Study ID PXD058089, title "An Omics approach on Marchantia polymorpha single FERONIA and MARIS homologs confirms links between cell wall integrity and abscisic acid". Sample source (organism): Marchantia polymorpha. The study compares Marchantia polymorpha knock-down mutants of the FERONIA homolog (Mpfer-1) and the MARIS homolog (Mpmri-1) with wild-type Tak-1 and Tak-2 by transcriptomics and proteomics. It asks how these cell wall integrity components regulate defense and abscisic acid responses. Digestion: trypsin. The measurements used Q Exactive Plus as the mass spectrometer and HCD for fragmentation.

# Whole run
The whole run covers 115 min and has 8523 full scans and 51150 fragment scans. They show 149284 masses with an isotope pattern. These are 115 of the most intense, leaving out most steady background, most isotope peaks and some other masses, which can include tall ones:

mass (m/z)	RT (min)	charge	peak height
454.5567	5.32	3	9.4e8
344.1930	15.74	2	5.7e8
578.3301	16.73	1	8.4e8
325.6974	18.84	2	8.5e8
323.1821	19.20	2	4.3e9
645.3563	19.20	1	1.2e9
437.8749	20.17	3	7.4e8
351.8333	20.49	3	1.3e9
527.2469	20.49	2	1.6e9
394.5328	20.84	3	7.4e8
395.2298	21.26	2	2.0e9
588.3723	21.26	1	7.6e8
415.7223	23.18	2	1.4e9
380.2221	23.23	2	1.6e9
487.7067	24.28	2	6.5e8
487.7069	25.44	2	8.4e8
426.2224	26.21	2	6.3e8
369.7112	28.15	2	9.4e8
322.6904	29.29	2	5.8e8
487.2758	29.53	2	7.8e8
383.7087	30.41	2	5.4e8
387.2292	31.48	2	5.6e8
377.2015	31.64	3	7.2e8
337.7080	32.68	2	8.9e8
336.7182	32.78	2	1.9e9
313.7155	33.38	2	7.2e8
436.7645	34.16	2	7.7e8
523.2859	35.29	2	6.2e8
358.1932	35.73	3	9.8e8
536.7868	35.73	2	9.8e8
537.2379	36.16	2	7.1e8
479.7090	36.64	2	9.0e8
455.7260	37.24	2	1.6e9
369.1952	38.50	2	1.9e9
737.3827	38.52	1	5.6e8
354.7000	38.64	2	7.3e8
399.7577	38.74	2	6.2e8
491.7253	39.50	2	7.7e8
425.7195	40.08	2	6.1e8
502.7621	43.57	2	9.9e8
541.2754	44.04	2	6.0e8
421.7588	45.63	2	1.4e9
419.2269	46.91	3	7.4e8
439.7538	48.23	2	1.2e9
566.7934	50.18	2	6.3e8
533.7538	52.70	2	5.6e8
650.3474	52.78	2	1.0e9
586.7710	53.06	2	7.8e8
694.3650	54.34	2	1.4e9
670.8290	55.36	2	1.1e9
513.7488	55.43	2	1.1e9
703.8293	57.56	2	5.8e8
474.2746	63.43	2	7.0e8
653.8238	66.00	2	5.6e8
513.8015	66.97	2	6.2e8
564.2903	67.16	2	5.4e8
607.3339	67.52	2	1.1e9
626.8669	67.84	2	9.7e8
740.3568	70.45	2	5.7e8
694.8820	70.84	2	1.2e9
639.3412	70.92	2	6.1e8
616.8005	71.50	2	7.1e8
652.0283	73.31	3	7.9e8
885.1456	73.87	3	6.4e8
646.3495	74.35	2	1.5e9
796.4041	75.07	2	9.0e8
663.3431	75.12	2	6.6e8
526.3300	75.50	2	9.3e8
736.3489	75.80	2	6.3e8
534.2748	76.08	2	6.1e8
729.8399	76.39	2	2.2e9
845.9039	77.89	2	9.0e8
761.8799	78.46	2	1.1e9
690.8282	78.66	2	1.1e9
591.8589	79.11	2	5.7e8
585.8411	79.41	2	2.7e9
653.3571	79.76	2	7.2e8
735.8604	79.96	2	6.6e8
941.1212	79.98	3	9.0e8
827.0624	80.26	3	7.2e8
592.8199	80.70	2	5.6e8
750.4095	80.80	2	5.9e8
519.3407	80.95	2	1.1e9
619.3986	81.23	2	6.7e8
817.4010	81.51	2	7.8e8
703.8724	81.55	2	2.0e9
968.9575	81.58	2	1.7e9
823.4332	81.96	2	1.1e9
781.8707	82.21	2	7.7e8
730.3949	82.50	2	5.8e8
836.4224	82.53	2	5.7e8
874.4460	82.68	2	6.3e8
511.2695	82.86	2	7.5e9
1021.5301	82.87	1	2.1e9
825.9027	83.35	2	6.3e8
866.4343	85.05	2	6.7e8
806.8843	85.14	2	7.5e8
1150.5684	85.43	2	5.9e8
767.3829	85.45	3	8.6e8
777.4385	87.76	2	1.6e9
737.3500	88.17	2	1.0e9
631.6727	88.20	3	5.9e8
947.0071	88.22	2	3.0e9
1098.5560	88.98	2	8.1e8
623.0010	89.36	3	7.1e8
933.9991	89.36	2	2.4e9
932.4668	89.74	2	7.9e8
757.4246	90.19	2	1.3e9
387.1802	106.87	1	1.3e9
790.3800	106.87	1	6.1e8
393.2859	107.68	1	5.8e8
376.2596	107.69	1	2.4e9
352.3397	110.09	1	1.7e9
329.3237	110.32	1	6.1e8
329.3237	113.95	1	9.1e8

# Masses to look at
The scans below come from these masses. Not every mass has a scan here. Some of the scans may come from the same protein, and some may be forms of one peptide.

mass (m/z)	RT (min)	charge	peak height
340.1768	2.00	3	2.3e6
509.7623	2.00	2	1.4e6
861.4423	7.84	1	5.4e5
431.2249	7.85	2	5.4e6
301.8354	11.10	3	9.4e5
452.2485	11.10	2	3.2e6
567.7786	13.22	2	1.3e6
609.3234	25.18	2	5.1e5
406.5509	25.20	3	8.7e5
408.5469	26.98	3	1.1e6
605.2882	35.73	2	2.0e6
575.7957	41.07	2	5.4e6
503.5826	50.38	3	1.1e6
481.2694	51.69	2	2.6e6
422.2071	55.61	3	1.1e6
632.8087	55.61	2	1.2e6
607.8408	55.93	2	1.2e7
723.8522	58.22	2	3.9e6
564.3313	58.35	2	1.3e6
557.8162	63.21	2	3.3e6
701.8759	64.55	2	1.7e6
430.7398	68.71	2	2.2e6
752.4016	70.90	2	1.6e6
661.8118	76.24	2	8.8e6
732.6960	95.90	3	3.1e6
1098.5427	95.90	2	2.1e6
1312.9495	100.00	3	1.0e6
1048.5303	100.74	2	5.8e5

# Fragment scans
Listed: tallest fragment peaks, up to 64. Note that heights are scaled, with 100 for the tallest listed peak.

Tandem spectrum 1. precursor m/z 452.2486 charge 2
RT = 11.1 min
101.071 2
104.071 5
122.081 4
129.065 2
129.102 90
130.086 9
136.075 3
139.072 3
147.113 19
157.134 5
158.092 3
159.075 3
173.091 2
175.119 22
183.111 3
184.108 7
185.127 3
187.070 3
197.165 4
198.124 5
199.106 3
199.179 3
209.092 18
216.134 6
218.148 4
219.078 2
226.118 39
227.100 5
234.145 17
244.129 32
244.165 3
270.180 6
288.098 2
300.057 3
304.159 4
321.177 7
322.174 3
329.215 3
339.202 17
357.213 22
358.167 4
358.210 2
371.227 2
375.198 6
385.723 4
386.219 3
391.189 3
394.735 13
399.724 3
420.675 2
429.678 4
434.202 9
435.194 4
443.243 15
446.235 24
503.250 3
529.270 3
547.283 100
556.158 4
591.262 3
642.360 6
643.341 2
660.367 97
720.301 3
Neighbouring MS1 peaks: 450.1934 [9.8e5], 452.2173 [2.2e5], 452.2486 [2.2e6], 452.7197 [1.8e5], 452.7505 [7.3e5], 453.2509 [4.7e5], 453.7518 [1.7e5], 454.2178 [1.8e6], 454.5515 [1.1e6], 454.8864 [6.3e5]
Annotated peaks:
* 175.119 = y1
* 304.159 = y2
* 375.198 = y3
* 446.235 = y4
* 547.283 = y5
* 660.367 = y6
* 394.735 = y7²⁺
* 244.129 = b2
* 357.213 = b3
* 158.092 = y1-NH3
* 529.270 = y5-H2O
* 642.360 = y6-H2O
* 643.341 = y6-NH3
* 322.174 = y6-NH3²⁺
* 386.219 = y7-NH3²⁺
* 226.118 = b2-H2O
* 227.100 = b2-NH3
* 339.202 = b3-H2O
* 216.134 = a2
* 329.215 = a3
* 443.243 = prec-H2O²⁺
* 173.091 = internal-TA
Potential peptides: {"DKLTAAER": "99%"}
From: Uncharacterized protein (AXG93_59s1240, A0A176W2L7)

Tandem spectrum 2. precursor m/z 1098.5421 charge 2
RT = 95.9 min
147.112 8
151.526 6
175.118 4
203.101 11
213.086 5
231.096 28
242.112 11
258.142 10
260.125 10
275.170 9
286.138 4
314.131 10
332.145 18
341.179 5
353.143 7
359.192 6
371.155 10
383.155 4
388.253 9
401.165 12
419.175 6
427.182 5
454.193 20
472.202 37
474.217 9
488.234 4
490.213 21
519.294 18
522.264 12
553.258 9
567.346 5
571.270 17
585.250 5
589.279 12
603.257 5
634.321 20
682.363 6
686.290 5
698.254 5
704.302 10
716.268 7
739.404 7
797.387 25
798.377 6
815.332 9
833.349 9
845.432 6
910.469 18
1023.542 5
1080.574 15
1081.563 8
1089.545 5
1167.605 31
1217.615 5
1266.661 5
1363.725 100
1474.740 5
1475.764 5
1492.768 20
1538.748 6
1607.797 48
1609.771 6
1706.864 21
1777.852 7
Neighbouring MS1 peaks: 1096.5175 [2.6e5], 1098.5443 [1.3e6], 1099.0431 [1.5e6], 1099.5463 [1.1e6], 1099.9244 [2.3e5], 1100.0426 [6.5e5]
Annotated peaks:
* 147.112 = y1
* 275.170 = y2
* 388.253 = y3
* 519.294 = y4
* 634.321 = y5
* 797.387 = y6
* 910.469 = y7
* 1023.542 = y8
* 1080.574 = y9
* 1167.605 = y10
* 1266.661 = y11
* 1363.725 = y12
* 682.363 = y12²⁺
* 1492.768 = y13
* 1607.797 = y14
* 1706.864 = y15
* 231.096 = b2
* 332.145 = b3
* 419.175 = b4
* 490.213 = b5
* 589.279 = b6
* 704.302 = b7
* 833.349 = b8
* 258.142 = y2-NH3
* 213.086 = b2-H2O
* 314.131 = b3-H2O
* 401.165 = b4-H2O
* 472.202 = b5-H2O
* 571.270 = b6-H2O
* 686.290 = b7-H2O
* 815.332 = b8-H2O
* 203.101 = a2
* 242.112 = internal-TSA-H2O
* 260.125 = internal-TSA
* 286.138 = internal-AVD
* 341.179 = internal-PVSG
* 359.192 = internal-TSAV
* 567.346 = internal-PVSGLL
Potential peptides: {"TETSAVDEPVSGLLYDMLQK": "99%"}
From: Uncharacterized protein (AXG93_59s1240, A0A176W2L7)

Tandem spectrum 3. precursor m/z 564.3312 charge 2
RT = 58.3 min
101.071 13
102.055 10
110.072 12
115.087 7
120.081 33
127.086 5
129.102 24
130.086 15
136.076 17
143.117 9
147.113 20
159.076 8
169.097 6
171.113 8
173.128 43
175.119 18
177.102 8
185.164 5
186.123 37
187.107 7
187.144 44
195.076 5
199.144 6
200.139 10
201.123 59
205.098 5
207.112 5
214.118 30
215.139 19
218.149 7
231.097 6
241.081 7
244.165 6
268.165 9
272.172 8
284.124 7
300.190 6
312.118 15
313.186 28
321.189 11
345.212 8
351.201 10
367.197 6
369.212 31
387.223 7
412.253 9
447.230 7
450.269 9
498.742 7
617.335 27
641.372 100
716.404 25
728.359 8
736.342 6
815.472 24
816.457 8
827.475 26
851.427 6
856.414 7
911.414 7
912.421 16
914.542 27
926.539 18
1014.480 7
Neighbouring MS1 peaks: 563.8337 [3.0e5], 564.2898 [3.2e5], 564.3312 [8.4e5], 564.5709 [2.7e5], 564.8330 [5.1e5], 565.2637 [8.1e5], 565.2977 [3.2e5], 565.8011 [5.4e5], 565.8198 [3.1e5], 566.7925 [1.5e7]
Annotated peaks:
* 175.119 = y1
* 447.230 = y5
* 617.335 = y7
* 716.404 = y8
* 815.472 = y9
* 914.542 = y10
* 214.118 = b2
* 313.186 = b3
* 412.253 = b4
* 186.123 = a2
Potential peptides: {"NVVVVGLGASGR": "99%"}
From: UDP-N-acetylmuramoyl-L-alanine--D-glutamate ligase (Mp_7g01520, A0AAF6BV27)

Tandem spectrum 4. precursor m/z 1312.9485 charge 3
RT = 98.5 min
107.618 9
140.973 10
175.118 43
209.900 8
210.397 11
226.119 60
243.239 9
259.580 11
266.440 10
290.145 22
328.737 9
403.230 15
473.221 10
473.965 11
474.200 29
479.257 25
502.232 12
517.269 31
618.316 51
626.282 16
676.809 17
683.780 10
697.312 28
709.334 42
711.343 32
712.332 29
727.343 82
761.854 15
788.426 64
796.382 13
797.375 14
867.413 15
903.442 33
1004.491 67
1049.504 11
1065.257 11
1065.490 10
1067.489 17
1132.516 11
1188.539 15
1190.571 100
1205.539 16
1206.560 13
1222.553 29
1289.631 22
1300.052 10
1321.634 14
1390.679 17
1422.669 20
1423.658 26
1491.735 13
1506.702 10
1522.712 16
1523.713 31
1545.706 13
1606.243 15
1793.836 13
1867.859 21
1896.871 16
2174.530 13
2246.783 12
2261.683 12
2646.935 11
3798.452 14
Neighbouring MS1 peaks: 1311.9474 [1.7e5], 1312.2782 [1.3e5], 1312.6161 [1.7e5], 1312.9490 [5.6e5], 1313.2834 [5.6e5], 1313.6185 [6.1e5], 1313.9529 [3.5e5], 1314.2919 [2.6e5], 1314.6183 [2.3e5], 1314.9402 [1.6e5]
Annotated peaks: no ion series assigned
Potential peptides: unidentified

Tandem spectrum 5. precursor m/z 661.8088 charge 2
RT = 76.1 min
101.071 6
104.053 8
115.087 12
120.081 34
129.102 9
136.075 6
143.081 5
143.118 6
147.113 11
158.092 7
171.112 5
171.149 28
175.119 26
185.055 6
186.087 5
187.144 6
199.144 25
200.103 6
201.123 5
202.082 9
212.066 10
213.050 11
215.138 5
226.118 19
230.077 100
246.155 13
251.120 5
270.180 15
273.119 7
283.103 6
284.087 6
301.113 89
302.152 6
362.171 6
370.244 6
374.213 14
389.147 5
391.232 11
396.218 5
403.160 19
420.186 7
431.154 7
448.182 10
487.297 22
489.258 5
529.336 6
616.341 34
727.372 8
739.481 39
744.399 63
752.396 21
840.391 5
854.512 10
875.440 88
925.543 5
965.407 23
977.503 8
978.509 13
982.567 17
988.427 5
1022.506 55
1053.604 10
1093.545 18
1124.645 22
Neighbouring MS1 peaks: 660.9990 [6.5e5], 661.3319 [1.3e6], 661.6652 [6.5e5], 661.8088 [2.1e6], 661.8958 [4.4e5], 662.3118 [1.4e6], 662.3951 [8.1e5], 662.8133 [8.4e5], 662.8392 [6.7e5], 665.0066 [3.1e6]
Annotated peaks:
* 175.119 = y1
* 246.155 = y2
* 374.213 = y3
* 487.297 = y4
* 616.341 = y5
* 744.399 = y6
* 875.440 = y7
* 1022.506 = y8
* 1093.545 = y9
* 230.077 = b2
* 301.113 = b3
* 448.182 = b4
* 158.092 = y1-NH3
* 727.372 = y6-NH3
* 212.066 = b2-H2O
* 213.050 = b2-NH3
* 283.103 = b3-H2O
* 284.087 = b3-NH3
* 431.154 = b4-NH3
* 202.082 = a2
* 273.119 = a3
* 420.186 = a4
* 186.087 = internal-NA
* 200.103 = internal-QA
* 389.147 = internal-MQE
* 101.071 = immonium Q
* 104.053 = immonium M
* 120.081 = immonium F
Potential peptides: {"DNAFMQELQAR": "99%"}
From: BSD domain-containing protein (AXG93_2839s1440, A0A176VDN7)

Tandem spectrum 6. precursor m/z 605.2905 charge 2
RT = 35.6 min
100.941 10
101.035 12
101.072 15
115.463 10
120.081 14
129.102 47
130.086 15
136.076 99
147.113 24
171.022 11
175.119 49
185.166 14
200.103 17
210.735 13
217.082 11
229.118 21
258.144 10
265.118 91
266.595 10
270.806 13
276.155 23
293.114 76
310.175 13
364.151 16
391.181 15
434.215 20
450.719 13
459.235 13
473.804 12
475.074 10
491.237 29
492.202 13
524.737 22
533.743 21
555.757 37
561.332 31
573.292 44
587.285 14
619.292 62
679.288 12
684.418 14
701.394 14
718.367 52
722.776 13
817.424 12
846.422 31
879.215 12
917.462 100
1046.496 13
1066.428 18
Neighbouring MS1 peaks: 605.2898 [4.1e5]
Annotated peaks:
* 175.119 = y1
* 434.215 = y3
* 619.292 = y5
* 718.367 = y6
* 846.422 = y7
* 917.462 = y8
* 459.235 = y8²⁺
* 1046.496 = y9
* 293.114 = b2
* 364.151 = b3
* 492.202 = b4
* 450.719 = y8-NH3²⁺
* 265.118 = a2
* 200.103 = internal-AQ
* 101.072 = immonium Q
* 136.076 = immonium Y
Potential peptides: {"YEAQVNAMQR": "99%"}
From: BSD domain-containing protein (AXG93_2839s1440, A0A176VDN7)

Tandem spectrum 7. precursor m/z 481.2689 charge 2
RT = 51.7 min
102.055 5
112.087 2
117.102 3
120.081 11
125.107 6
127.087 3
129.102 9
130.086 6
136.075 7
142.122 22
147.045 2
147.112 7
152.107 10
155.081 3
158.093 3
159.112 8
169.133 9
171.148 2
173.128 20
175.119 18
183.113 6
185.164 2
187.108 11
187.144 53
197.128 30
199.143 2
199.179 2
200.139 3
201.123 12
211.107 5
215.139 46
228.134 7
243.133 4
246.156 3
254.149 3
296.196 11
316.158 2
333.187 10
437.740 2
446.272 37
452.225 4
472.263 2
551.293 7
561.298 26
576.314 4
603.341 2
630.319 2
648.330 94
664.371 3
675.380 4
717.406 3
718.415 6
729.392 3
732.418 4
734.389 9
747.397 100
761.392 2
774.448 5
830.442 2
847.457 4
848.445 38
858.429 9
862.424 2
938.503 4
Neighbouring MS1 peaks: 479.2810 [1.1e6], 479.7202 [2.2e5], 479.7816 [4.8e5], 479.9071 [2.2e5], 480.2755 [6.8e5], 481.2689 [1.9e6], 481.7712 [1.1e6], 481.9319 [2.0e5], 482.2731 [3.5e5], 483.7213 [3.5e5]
Annotated peaks:
* 175.119 = y1
* 246.156 = y2
* 333.187 = y3
* 446.272 = y4
* 561.298 = y5
* 648.330 = y6
* 747.397 = y7
* 848.445 = y8
* 215.139 = b2
* 158.093 = y1-NH3
* 316.158 = y3-NH3
* 630.319 = y6-H2O
* 729.392 = y7-H2O
* 830.442 = y8-H2O
* 197.128 = b2-H2O
* 296.196 = b3-H2O
* 187.144 = a2
* 472.263 = prec-H2O²⁺
* 159.112 = internal-VS-CO
* 173.128 = internal-TV-CO
* 183.113 = internal-TV-H2O
* 187.108 = internal-VS
* 201.123 = internal-TV
* 112.087 = immonium R-NH3
Potential peptides: {"LTVSDLSAR": "99%"}
From: Kinesin motor domain-containing protein (Mp_3g11030, A0AAF6AZK1)

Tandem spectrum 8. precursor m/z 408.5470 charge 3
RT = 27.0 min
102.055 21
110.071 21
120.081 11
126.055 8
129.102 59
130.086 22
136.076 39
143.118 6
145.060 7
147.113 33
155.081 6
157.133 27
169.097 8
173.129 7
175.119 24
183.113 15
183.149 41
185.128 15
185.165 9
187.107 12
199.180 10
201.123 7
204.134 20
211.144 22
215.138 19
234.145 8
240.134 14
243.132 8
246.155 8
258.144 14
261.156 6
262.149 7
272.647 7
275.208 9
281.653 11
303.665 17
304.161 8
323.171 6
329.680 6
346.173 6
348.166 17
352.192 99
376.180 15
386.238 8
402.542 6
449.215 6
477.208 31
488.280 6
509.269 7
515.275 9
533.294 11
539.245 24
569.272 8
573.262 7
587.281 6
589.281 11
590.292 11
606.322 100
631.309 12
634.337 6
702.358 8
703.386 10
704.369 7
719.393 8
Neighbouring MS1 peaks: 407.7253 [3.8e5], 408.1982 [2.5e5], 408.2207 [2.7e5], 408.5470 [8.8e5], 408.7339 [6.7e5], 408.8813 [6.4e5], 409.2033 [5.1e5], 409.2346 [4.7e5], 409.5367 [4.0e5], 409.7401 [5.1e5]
Annotated peaks:
* 147.113 = y1
* 275.208 = y2
* 533.294 = y4
* 634.337 = y5
* 348.166 = b3
* 477.208 = b4
* 590.292 = b5
* 346.173 = b6²⁺
* 129.102 = y1-H2O
* 130.086 = y1-NH3
* 386.238 = y3-H2O
* 258.144 = y4-H2O²⁺
* 573.262 = b5-NH3
* 183.113 = a2
* 449.215 = a4
* 402.542 = prec-H2O³⁺
* 102.055 = immonium E
* 110.071 = immonium H
Potential peptides: {"[-17.0265]-QVHELTEEKK": "99%"}
From: Uncharacterized protein (AXG93_59s1240, A0A176W2L7)

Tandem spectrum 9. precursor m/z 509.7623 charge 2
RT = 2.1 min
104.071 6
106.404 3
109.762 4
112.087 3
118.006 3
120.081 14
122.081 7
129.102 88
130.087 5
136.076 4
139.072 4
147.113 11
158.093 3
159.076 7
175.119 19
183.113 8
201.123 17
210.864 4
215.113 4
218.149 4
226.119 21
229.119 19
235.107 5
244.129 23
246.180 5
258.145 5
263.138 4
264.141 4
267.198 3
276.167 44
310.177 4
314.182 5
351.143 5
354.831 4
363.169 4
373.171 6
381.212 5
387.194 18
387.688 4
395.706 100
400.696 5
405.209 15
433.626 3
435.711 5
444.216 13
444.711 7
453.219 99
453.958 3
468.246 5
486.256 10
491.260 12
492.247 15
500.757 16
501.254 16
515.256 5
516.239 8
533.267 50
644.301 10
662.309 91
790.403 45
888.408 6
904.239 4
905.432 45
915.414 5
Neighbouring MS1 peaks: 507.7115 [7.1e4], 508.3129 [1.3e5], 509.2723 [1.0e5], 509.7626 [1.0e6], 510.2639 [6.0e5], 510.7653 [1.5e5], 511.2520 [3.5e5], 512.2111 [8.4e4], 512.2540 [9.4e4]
Annotated peaks:
* 175.119 = y1
* 276.167 = y2
* 405.209 = y3
* 533.267 = y4
* 662.309 = y5
* 790.403 = y6
* 395.706 = y6²⁺
* 905.432 = y7
* 453.219 = y7²⁺
* 229.119 = b2
* 486.256 = b4
* 158.093 = y1-NH3
* 515.256 = y4-H2O
* 516.239 = y4-NH3
* 644.301 = y5-H2O
* 888.408 = y7-NH3
* 444.216 = y7-H2O²⁺
* 444.711 = y7-NH3²⁺
* 468.246 = b4-H2O
* 201.123 = a2
* 500.757 = prec-H2O²⁺
* 501.254 = prec-NH3²⁺
* 244.129 = internal-DK
* 258.145 = internal-KE
* 373.171 = internal-DKE
* 112.087 = immonium R-NH3
Potential peptides: {"IDKEQETR": "99%"}
From: Uncharacterized protein (AXG93_59s1240, A0A176W2L7)

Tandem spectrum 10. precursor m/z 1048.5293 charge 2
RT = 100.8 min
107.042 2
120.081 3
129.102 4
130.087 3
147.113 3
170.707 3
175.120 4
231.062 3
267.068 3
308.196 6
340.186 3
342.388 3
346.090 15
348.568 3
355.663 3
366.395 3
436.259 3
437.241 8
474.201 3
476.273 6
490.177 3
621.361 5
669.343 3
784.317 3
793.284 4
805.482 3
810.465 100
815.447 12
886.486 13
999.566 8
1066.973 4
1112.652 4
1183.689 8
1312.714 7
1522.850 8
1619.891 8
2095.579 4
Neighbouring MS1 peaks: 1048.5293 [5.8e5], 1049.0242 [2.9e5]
Annotated peaks:
* 147.113 = y1
* 476.273 = y4
* 815.447 = y7
* 886.486 = y8
* 999.566 = y9
* 1112.652 = y10
* 1183.689 = y11
* 1522.850 = y14
* 810.465 = y15²⁺
* 231.062 = b2
* 346.090 = b3
* 784.317 = b7
* 129.102 = y1-H2O
* 130.087 = y1-NH3
* 308.196 = internal-PPI
* 340.186 = internal-PIE
* 437.241 = internal-PPIE
* 621.361 = internal-PPIEAI
* 669.343 = internal-PLESEI
Potential peptides: {"DDDMPPIEAILAPLESEIK": "99%"}
From: Uncharacterized protein (AXG93_59s1240, A0A176W2L7)

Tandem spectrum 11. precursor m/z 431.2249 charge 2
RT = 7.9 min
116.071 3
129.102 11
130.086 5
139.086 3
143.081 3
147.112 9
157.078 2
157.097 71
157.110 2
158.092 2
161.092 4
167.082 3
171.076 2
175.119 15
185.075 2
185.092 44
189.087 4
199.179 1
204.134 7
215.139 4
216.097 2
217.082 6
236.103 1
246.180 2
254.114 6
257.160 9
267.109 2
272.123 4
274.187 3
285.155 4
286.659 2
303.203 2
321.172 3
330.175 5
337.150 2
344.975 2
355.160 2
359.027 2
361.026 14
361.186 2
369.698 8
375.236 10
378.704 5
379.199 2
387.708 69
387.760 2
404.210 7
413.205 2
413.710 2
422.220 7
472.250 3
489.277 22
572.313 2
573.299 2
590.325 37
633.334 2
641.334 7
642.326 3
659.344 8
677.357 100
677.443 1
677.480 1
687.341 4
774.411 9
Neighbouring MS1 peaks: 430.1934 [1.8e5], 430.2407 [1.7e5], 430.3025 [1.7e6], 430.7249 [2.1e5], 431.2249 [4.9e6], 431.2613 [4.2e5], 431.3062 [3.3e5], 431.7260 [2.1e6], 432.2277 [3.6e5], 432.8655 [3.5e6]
Annotated peaks:
* 175.119 = y1
* 274.187 = y2
* 375.236 = y3
* 489.277 = y4
* 590.325 = y5
* 677.357 = y6
* 774.411 = y7
* 387.708 = y7²⁺
* 185.092 = b2
* 272.123 = b3
* 158.092 = y1-NH3
* 257.160 = y2-NH3
* 472.250 = y4-NH3
* 572.313 = y5-H2O
* 573.299 = y5-NH3
* 286.659 = y5-H2O²⁺
* 659.344 = y6-H2O
* 330.175 = y6-H2O²⁺
* 378.704 = y7-H2O²⁺
* 379.199 = y7-NH3²⁺
* 167.082 = b2-H2O
* 254.114 = b3-H2O
* 355.160 = b4-H2O
* 157.097 = a2
* 422.220 = prec-H2O²⁺
* 161.092 = internal-ST-CO
* 171.076 = internal-ST-H2O
* 189.087 = internal-ST
* 216.097 = internal-TN
Potential peptides: {"SPSTNTVR": "99%"}
From: Uncharacterized protein (AXG93_59s1240, A0A176W2L7)

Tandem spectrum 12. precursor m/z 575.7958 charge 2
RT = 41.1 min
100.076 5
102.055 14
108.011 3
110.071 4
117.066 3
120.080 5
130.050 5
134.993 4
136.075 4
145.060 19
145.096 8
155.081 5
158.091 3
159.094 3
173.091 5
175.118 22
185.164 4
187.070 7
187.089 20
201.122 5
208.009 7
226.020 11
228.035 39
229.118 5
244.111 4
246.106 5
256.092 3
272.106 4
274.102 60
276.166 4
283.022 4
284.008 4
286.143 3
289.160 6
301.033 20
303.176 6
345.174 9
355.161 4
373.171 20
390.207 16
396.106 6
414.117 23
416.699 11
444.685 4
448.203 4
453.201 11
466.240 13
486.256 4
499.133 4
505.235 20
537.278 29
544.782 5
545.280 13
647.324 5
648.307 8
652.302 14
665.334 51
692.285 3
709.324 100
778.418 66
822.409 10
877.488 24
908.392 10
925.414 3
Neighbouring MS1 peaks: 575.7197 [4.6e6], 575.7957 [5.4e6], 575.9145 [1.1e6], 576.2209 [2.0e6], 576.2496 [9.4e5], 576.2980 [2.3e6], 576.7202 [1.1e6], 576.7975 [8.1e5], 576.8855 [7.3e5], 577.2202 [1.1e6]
Annotated peaks:
* 175.118 = y1
* 303.176 = y2
* 466.240 = y3
* 537.278 = y4
* 665.334 = y5
* 778.418 = y6
* 877.488 = y7
* 145.060 = b2
* 274.102 = b3
* 373.171 = b4
* 486.256 = b5
* 158.091 = y1-NH3
* 648.307 = y5-NH3
* 256.092 = b3-H2O
* 355.161 = b4-H2O
* 117.066 = a2
* 246.106 = a3
* 345.174 = a4
* 187.070 = internal-GE
* 201.122 = internal-EV-CO
* 229.118 = internal-EV
* 102.055 = immonium E
* 136.075 = immonium Y
Potential peptides: {"SGEVLQAYQR": "99%"}
From: BSD domain-containing protein (AXG93_2839s1440, A0A176VDN7)

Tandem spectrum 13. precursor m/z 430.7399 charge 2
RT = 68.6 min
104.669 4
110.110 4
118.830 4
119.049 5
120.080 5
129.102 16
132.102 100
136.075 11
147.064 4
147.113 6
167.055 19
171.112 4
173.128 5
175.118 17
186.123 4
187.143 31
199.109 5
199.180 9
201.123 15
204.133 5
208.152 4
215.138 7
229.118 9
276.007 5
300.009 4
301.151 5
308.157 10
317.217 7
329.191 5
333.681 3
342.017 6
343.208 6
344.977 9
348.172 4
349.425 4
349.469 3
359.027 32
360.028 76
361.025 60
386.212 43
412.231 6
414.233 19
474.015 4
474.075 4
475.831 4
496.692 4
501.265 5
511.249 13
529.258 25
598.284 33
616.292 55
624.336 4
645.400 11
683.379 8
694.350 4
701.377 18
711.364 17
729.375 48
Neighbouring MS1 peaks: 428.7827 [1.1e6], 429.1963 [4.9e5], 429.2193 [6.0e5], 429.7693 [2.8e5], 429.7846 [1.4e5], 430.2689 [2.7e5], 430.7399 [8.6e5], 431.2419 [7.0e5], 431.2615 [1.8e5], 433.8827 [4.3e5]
Annotated peaks:
* 132.102 = y1
* 186.123 = b2
* 301.151 = b3
* 414.233 = b4
* 529.258 = b5
* 616.292 = b6
* 729.375 = b7
* 199.109 = b4-NH3²⁺
* 511.249 = b5-H2O
* 598.284 = b6-H2O
* 711.364 = b7-H2O
* 501.265 = a5
* 701.377 = a7
Potential peptides: {"KGDLDSLI": "99%"}
From: phosphoglycerate mutase (2,3-diphosphoglycerate-dependent) (AXG93_4831s1090, A0A176W8D7)

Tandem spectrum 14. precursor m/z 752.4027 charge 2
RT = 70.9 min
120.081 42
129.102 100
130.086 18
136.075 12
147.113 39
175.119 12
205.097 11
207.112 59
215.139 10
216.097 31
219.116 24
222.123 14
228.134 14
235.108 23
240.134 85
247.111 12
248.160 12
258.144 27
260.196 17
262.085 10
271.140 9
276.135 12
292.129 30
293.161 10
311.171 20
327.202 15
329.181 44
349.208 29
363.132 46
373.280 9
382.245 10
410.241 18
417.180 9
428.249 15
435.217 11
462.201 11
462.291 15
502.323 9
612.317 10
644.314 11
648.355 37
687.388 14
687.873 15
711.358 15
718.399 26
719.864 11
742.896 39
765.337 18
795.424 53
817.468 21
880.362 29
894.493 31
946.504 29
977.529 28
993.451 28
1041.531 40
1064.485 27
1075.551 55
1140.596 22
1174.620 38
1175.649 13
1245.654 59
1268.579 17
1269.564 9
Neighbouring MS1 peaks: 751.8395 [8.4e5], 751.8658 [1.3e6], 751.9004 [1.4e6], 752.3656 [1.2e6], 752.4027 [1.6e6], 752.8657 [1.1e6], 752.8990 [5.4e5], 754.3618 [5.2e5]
Annotated peaks:
* 147.113 = y1
* 260.196 = y2
* 373.280 = y3
* 502.323 = y4
* 718.399 = y6
* 817.468 = y7
* 946.504 = y8
* 1075.551 = y9
* 1174.620 = y10
* 1245.654 = y11
* 258.144 = b2
* 329.181 = b3
* 428.249 = b4
* 129.102 = y1-H2O
* 130.086 = y1-NH3
* 240.134 = b2-H2O
* 311.171 = b3-H2O
* 410.241 = b4-H2O
* 742.896 = prec-H2O²⁺
Potential peptides: {"EKAVEEVSEELLK with an M+1 precursor": "99%"}
From: Uncharacterized protein (AXG93_59s1240, A0A176W2L7)

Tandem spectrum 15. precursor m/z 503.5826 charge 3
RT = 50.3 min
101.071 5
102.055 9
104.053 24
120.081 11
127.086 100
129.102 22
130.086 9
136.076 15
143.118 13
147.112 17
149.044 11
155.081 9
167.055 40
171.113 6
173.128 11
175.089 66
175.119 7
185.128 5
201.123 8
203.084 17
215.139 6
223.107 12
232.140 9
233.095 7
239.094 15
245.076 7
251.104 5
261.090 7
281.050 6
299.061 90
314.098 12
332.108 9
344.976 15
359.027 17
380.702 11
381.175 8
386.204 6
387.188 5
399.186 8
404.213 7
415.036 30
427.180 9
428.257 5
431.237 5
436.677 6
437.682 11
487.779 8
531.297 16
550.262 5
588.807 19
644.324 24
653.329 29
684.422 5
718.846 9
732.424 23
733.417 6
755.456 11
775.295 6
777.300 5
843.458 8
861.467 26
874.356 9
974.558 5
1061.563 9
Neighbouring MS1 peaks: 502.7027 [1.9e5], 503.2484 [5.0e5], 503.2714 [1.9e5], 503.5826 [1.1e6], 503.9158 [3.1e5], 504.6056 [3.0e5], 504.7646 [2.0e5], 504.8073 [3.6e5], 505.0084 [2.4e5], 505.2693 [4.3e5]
Annotated peaks:
* 147.112 = y1
* 404.213 = y3
* 732.424 = y6
* 861.467 = y7
* 431.237 = y7²⁺
* 974.558 = y8
* 487.779 = y8²⁺
* 531.297 = y9²⁺
* 588.807 = y10²⁺
* 653.329 = y11²⁺
* 718.846 = y12²⁺
* 203.084 = b2
* 129.102 = y1-H2O
* 130.086 = y1-NH3
* 386.204 = y3-H2O
* 387.188 = y3-NH3
* 843.458 = y7-H2O
* 644.324 = y11-H2O²⁺
* 175.089 = a2
* 314.098 = internal-EDS-H2O
* 332.108 = internal-EDS
* 101.071 = immonium Q
* 102.055 = immonium E
* 104.053 = immonium M
Potential peptides: {"AMEDSIESLKQEK with an M+1 precursor": "99%"}
From: Kinesin motor domain-containing protein (Mp_3g11030, A0AAF6AZK1)

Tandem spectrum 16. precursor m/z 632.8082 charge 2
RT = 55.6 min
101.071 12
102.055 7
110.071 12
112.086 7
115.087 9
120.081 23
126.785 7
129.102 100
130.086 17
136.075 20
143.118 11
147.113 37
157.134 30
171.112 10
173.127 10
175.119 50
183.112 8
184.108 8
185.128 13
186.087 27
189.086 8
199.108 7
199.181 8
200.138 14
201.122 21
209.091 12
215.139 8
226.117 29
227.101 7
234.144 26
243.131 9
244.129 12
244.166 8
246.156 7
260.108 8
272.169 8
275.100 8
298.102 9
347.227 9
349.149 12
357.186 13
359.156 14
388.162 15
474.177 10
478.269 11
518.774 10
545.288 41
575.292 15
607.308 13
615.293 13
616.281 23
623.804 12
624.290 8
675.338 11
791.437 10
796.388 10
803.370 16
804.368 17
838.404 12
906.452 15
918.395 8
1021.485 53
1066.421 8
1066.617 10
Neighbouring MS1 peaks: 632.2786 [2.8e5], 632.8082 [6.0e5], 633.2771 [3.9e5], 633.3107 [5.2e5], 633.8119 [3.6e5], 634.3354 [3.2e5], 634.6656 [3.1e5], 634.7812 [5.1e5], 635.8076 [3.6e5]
Annotated peaks:
* 147.113 = y1
* 234.144 = y2
* 347.227 = y3
* 478.269 = y4
* 607.308 = y5
* 791.437 = y7
* 906.452 = y8
* 1021.485 = y9
* 575.292 = y10²⁺
* 244.129 = b2
* 359.156 = b3
* 474.177 = b4
* 918.395 = b8
* 129.102 = y1-H2O
* 130.086 = y1-NH3
* 226.117 = b2-H2O
* 227.101 = b2-NH3
* 623.804 = prec-H2O²⁺
* 624.290 = prec-NH3²⁺
* 102.055 = immonium E
Potential peptides: {"DKDDAIEMLSK": "99%"}
From: Uncharacterized protein (AXG93_59s1240, A0A176W2L7)

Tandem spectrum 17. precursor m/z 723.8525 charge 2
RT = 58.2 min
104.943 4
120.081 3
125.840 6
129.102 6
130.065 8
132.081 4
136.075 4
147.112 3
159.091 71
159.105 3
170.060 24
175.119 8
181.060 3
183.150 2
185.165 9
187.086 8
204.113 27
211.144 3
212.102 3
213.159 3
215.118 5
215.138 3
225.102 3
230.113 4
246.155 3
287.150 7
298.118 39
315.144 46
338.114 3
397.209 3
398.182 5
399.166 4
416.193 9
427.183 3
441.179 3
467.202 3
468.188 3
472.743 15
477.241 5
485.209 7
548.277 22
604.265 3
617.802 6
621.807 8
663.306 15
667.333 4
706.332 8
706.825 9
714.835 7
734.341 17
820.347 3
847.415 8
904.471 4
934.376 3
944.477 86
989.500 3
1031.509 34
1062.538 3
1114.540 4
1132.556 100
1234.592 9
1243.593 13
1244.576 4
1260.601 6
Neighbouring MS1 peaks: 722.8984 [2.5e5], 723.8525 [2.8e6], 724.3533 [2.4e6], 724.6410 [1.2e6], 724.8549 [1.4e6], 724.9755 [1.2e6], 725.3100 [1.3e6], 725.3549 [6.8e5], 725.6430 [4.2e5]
Annotated peaks:
* 175.119 = y1
* 477.241 = y4
* 548.277 = y5
* 663.306 = y6
* 734.341 = y7
* 944.477 = y9
* 472.743 = y9²⁺
* 1031.509 = y10
* 1132.556 = y11
* 315.144 = b2
* 416.193 = b3
* 1114.540 = y11-H2O
* 1243.593 = y12-NH3
* 621.807 = y12-H2O²⁺
* 298.118 = b2-NH3
* 398.182 = b3-H2O
* 399.166 = b3-NH3
* 485.209 = b4-H2O
* 287.150 = a2
* 183.150 = internal-PL-CO
* 211.144 = internal-PL
* 212.102 = internal-QT-H2O
* 230.113 = internal-QT
* 397.209 = internal-PLAD
* 159.091 = immonium W
Potential peptides: {"WQTSPLADATNSR": "99%"}
From: non-specific serine/threonine protein kinase (AXG93_2752s1760, A0A176VUW8)

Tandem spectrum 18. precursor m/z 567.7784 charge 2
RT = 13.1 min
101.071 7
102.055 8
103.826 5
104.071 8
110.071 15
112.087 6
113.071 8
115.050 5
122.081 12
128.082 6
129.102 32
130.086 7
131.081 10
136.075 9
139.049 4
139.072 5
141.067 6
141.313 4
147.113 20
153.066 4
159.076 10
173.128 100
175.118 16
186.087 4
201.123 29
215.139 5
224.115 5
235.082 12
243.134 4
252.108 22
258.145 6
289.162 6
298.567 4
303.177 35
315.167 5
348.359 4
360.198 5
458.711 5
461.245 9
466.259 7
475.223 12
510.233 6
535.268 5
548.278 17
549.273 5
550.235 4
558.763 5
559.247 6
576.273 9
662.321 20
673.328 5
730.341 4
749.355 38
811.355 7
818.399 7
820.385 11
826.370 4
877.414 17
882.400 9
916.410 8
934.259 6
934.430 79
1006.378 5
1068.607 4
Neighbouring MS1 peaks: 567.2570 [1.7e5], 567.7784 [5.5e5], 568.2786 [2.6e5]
Annotated peaks:
* 175.118 = y1
* 289.162 = y3
* 360.198 = y4
* 461.245 = y5
* 548.278 = y6
* 662.321 = y7
* 749.355 = y8
* 820.385 = y9
* 877.414 = y10
* 934.430 = y11
* 201.123 = b2
* 258.145 = b3
* 315.167 = b4
* 916.410 = y11-H2O
* 458.711 = y11-H2O²⁺
* 173.128 = a2
* 115.050 = internal-GG
* 131.081 = internal-AS-CO
* 141.067 = internal-AS-H2O
* 159.076 = internal-AS
* 186.087 = internal-GGA
* 112.087 = immonium R-NH3
Potential peptides: {"SLGGASNSTAGGR": "99%"}
From: RRM domain-containing protein (AXG93_154s1220, A0A176VI62)

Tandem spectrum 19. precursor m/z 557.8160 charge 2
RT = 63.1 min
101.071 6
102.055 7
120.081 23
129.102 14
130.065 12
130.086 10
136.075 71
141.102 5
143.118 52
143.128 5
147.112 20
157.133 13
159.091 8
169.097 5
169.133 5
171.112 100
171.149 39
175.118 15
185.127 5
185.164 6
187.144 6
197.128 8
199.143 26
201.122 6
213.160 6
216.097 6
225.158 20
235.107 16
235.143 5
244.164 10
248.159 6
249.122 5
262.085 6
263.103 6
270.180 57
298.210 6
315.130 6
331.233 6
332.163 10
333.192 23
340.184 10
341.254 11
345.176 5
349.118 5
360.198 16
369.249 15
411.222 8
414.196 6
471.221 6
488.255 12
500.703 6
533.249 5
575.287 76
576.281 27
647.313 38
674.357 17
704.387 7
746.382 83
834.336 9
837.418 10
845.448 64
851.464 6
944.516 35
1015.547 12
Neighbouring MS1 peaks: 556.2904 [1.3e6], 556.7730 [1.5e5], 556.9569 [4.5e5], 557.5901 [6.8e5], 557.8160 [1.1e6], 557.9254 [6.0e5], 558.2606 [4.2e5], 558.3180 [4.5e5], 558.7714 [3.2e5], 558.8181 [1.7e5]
Annotated peaks:
* 147.112 = y1
* 333.192 = y2
* 576.281 = y4
* 647.313 = y5
* 746.382 = y6
* 845.448 = y7
* 944.516 = y8
* 1015.547 = y9
* 171.112 = b2
* 270.180 = b3
* 369.249 = b4
* 129.102 = y1-H2O
* 130.086 = y1-NH3
* 143.118 = a2
* 341.254 = a4
* 171.149 = internal-VV-CO
* 199.143 = internal-VV
* 298.210 = internal-VVV
* 315.130 = internal-ANE
* 414.196 = internal-VANE
* 102.055 = immonium E
* 159.091 = immonium W
Potential peptides: {"VAVVVANEWK": "99%"}
From: Uncharacterized protein (AXG93_59s1240, A0A176W2L7)

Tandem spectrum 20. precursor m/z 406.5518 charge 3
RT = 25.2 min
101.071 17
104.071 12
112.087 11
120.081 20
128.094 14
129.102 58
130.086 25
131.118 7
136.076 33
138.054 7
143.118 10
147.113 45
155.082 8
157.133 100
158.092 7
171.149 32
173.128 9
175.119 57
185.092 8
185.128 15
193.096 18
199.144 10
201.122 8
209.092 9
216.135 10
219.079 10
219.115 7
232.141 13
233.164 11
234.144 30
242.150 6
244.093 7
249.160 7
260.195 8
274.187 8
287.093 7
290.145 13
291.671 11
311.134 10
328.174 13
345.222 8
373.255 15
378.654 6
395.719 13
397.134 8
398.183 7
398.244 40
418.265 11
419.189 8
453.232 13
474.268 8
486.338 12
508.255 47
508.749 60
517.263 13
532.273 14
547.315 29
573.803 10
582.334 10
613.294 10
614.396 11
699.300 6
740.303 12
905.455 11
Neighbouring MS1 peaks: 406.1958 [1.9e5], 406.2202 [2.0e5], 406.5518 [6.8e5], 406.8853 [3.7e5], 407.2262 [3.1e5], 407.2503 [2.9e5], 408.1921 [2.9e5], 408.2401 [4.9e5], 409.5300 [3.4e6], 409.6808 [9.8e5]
Annotated peaks:
* 147.113 = y1
* 234.144 = y2
* 418.265 = y4
* 395.719 = y7²⁺
* 905.455 = y8
* 453.232 = y8²⁺
* 517.263 = y9²⁺
* 573.803 = y10²⁺
* 185.128 = b2
* 129.102 = y1-H2O
* 130.086 = y1-NH3
* 216.135 = y2-H2O
* 201.122 = y4-NH3²⁺
* 508.255 = y9-H2O²⁺
* 508.749 = y9-NH3²⁺
* 157.133 = a2
* 242.150 = internal-LQ
* 244.093 = internal-QD
* 101.071 = immonium Q
Potential peptides: {"ALQDDKEALSK": "99%"}
From: Kinesin motor domain-containing protein (Mp_3g11030, A0AAF6AZK1)

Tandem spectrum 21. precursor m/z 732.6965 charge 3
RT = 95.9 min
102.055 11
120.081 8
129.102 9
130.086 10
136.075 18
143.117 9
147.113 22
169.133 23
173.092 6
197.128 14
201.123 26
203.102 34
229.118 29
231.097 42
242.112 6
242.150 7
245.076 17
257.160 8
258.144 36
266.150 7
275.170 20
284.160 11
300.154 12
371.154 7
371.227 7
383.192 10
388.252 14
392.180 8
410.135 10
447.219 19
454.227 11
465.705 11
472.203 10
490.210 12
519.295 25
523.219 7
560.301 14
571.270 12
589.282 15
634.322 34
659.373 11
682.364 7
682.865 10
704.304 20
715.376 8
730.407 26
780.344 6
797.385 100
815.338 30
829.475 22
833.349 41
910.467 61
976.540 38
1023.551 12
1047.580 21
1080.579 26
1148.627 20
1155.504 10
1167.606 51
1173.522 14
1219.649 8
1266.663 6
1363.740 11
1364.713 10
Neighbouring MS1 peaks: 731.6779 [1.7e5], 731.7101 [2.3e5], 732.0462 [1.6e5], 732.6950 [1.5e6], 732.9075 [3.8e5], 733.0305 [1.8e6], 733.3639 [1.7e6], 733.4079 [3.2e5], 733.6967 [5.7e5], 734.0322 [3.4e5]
Same neutral mass as scan 2, in a different charge state and at about the same time. Shared peaks include scan 2's y5, y6, y7, y8, y9, y10, y11 and y12²⁺.
Annotated peaks:
* 147.113 = y1
* 275.170 = y2
* 388.252 = y3
* 519.295 = y4
* 634.322 = y5
* 797.385 = y6
* 910.467 = y7
* 1023.551 = y8
* 1080.579 = y9
* 1167.606 = y10
* 1266.663 = y11
* 682.364 = y12²⁺
* 231.097 = b2
* 490.210 = b5
* 589.282 = b6
* 704.304 = b7
* 833.349 = b8
* 1173.522 = b12
* 129.102 = y1-H2O
* 130.086 = y1-NH3
* 257.160 = y2-H2O
* 258.144 = y2-NH3
* 371.227 = y3-NH3
* 447.219 = y7-NH3²⁺
* 472.203 = b5-H2O
* 571.270 = b6-H2O
* 815.338 = b8-H2O
* 1155.504 = b12-H2O
* 203.102 = a2
* 169.133 = internal-PV-CO
* 197.128 = internal-PV
* 242.150 = internal-LQ
* 245.076 = internal-DE
* 266.150 = internal-PVS-H2O
* 284.160 = internal-PVS
* 392.180 = internal-LYD
* 410.135 = internal-YDM
* 523.219 = internal-LYDM
* 102.055 = immonium E
* 136.075 = immonium Y
* 682.865 = y12²⁺ M+1
Potential peptides: {"TETSAVDEPVSGLLYDMLQK": "99%"}
From: Uncharacterized protein (AXG93_59s1240, A0A176W2L7)

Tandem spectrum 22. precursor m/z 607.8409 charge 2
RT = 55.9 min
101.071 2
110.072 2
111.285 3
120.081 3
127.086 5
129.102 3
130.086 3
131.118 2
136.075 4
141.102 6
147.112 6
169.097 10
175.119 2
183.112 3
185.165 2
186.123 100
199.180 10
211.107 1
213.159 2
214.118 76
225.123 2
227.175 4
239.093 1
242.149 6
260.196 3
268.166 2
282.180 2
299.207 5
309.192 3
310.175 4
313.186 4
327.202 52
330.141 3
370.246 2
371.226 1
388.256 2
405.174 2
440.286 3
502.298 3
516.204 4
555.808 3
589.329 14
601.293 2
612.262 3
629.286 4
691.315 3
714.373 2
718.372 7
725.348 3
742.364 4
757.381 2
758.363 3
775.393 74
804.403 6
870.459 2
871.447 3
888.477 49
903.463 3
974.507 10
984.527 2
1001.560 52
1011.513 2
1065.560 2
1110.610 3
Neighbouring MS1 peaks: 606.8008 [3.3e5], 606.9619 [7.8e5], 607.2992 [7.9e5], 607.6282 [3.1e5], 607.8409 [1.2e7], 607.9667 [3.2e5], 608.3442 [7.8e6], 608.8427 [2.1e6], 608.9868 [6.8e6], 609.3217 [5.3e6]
Annotated peaks:
* 147.112 = y1
* 260.196 = y2
* 388.256 = y3
* 502.298 = y4
* 589.329 = y5
* 718.372 = y6
* 775.393 = y7
* 888.477 = y8
* 1001.560 = y9
* 214.118 = b2
* 327.202 = b3
* 440.286 = b4
* 129.102 = y1-H2O
* 130.086 = y1-NH3
* 370.246 = y3-H2O
* 371.226 = y3-NH3
* 757.381 = y7-H2O
* 758.363 = y7-NH3
* 870.459 = y8-H2O
* 871.447 = y8-NH3
* 984.527 = y9-NH3
* 309.192 = b3-H2O
* 310.175 = b3-NH3
* 186.123 = a2
* 299.207 = a3
* 185.165 = internal-VL-CO
* 199.180 = internal-LL-CO
* 213.159 = internal-VL
* 227.175 = internal-LL
* 330.141 = internal-SNQ
* 101.071 = immonium Q
Potential peptides: {"NVLLGESNQLK": "99%"}
From: non-specific serine/threonine protein kinase (AXG93_2752s1760, A0A176VUW8)
Further peaks fit a co-eluting peptide: IQAVIEAGVC[+57.0215]R [z=2] - y1 175.119, b2 242.149, b3 313.186, y6 691.315, y7 804.403, y9 974.507

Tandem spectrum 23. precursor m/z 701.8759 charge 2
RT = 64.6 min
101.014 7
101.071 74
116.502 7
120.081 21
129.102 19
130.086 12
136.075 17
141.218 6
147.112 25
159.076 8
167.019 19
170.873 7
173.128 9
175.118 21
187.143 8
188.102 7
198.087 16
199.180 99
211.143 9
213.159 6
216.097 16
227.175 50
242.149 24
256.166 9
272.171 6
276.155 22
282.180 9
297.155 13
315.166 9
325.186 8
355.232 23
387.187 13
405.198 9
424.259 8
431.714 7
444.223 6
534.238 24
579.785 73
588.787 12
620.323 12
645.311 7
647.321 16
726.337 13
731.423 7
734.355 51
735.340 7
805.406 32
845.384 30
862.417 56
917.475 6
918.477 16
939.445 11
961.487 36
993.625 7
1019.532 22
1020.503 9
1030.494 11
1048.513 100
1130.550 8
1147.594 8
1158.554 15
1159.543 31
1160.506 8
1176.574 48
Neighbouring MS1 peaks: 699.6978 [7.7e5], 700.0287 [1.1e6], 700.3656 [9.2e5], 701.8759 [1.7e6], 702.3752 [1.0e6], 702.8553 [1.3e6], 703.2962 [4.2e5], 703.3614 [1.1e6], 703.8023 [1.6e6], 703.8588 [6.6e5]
Annotated peaks:
* 147.112 = y1
* 276.155 = y2
* 405.198 = y3
* 534.238 = y4
* 647.321 = y5
* 734.355 = y6
* 862.417 = y7
* 431.714 = y7²⁺
* 961.487 = y8
* 1048.513 = y9
* 1176.574 = y10
* 588.787 = y10²⁺
* 227.175 = b2
* 355.232 = b3
* 129.102 = y1-H2O
* 130.086 = y1-NH3
* 387.187 = y3-H2O
* 845.384 = y7-NH3
* 1030.494 = y9-H2O
* 1158.554 = y10-H2O
* 1159.543 = y10-NH3
* 579.785 = y10-H2O²⁺
* 424.259 = b4-H2O
* 199.180 = a2
* 188.102 = internal-QS-CO
* 198.087 = internal-QS-H2O
* 216.097 = internal-QS
* 242.149 = internal-LQ
* 297.155 = internal-QSV-H2O
* 315.166 = internal-QSV
* 101.071 = immonium Q
Potential peptides: {"LLQSVQSLEEEK": "99%"}
From: Kinesin motor domain-containing protein (Mp_3g11030, A0AAF6AZK1)

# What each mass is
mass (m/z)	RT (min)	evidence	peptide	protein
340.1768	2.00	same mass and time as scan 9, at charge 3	IDKEQETR	Uncharacterized protein (A0A176W2L7)
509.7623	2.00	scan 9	IDKEQETR	Uncharacterized protein (A0A176W2L7)
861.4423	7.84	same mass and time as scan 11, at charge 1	SPSTNTVR	Uncharacterized protein (A0A176W2L7)
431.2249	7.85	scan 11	SPSTNTVR	Uncharacterized protein (A0A176W2L7)
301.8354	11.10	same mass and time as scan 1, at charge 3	DKLTAAER	Uncharacterized protein (A0A176W2L7)
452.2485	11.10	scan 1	DKLTAAER	Uncharacterized protein (A0A176W2L7)
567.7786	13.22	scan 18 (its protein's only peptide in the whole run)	SLGGASNSTAGGR	RRM domain-containing protein (A0A176VI62) (rests on one peptide)
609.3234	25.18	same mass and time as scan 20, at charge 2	ALQDDKEALSK	Kinesin motor domain-containing protein (A0AAF6AZK1)
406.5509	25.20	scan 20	ALQDDKEALSK	Kinesin motor domain-containing protein (A0AAF6AZK1)
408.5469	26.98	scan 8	[-17.0265]-QVHELTEEKK	Uncharacterized protein (A0A176W2L7)
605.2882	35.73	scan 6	YEAQVNAMQR	BSD domain-containing protein (A0A176VDN7)
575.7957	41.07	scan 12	SGEVLQAYQR	BSD domain-containing protein (A0A176VDN7)
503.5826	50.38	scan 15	AMEDSIESLKQEK with an M+1 precursor	Kinesin motor domain-containing protein (A0AAF6AZK1)
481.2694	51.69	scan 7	LTVSDLSAR	Kinesin motor domain-containing protein (A0AAF6AZK1)
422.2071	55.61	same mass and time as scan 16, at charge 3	DKDDAIEMLSK	Uncharacterized protein (A0A176W2L7)
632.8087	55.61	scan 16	DKDDAIEMLSK	Uncharacterized protein (A0A176W2L7)
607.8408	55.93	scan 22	NVLLGESNQLK	non-specific serine/threonine protein kinase (A0A176VUW8)
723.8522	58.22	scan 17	WQTSPLADATNSR	non-specific serine/threonine protein kinase (A0A176VUW8)
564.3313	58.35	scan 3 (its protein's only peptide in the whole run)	NVVVVGLGASGR	UDP-N-acetylmuramoyl-L-alanine--D-glutamate ligase (A0AAF6BV27) (rests on one peptide)
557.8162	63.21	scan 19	VAVVVANEWK	Uncharacterized protein (A0A176W2L7)
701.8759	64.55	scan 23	LLQSVQSLEEEK	Kinesin motor domain-containing protein (A0AAF6AZK1)
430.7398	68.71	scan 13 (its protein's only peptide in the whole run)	KGDLDSLI	phosphoglycerate mutase (2,3-diphosphoglycerate-dependent) (A0A176W8D7) (rests on one peptide)
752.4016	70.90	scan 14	EKAVEEVSEELLK with an M+1 precursor	Uncharacterized protein (A0A176W2L7)
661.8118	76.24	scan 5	DNAFMQELQAR	BSD domain-containing protein (A0A176VDN7)
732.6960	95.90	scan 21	TETSAVDEPVSGLLYDMLQK	Uncharacterized protein (A0A176W2L7)
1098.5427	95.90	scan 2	TETSAVDEPVSGLLYDMLQK	Uncharacterized protein (A0A176W2L7)
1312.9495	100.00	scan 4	unassigned	-
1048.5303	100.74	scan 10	DDDMPPIEAILAPLESEIK	Uncharacterized protein (A0A176W2L7)

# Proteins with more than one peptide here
- Scans 1, 2, 8, 9, 10, 11, 14, 16, 19 and 21: 9 peptides of Uncharacterized protein (AXG93_59s1240, A0A176W2L7). These scans cover residues 108-120, 169-187, 296-305, 321-330, 358-365, 390-397, 520-539, 557-567 and 599-606 of its 652 residues.
- Scans 5, 6 and 12: 3 peptides of BSD domain-containing protein (AXG93_2839s1440, A0A176VDN7). These scans cover residues 123-132, 237-246 and 283-293 of its 527 residues.
- Scans 7, 15, 20 and 23: 4 peptides of Kinesin motor domain-containing protein (Mp_3g11030, A0AAF6AZK1). These scans cover residues 915-923, 1129-1140, 1261-1271 and 1282-1294 of its 2117 residues.
- Scans 17 and 22: 2 peptides of non-specific serine/threonine protein kinase (AXG93_2752s1760, A0A176VUW8). These scans cover residues 116-128 and 301-311 of its 498 residues.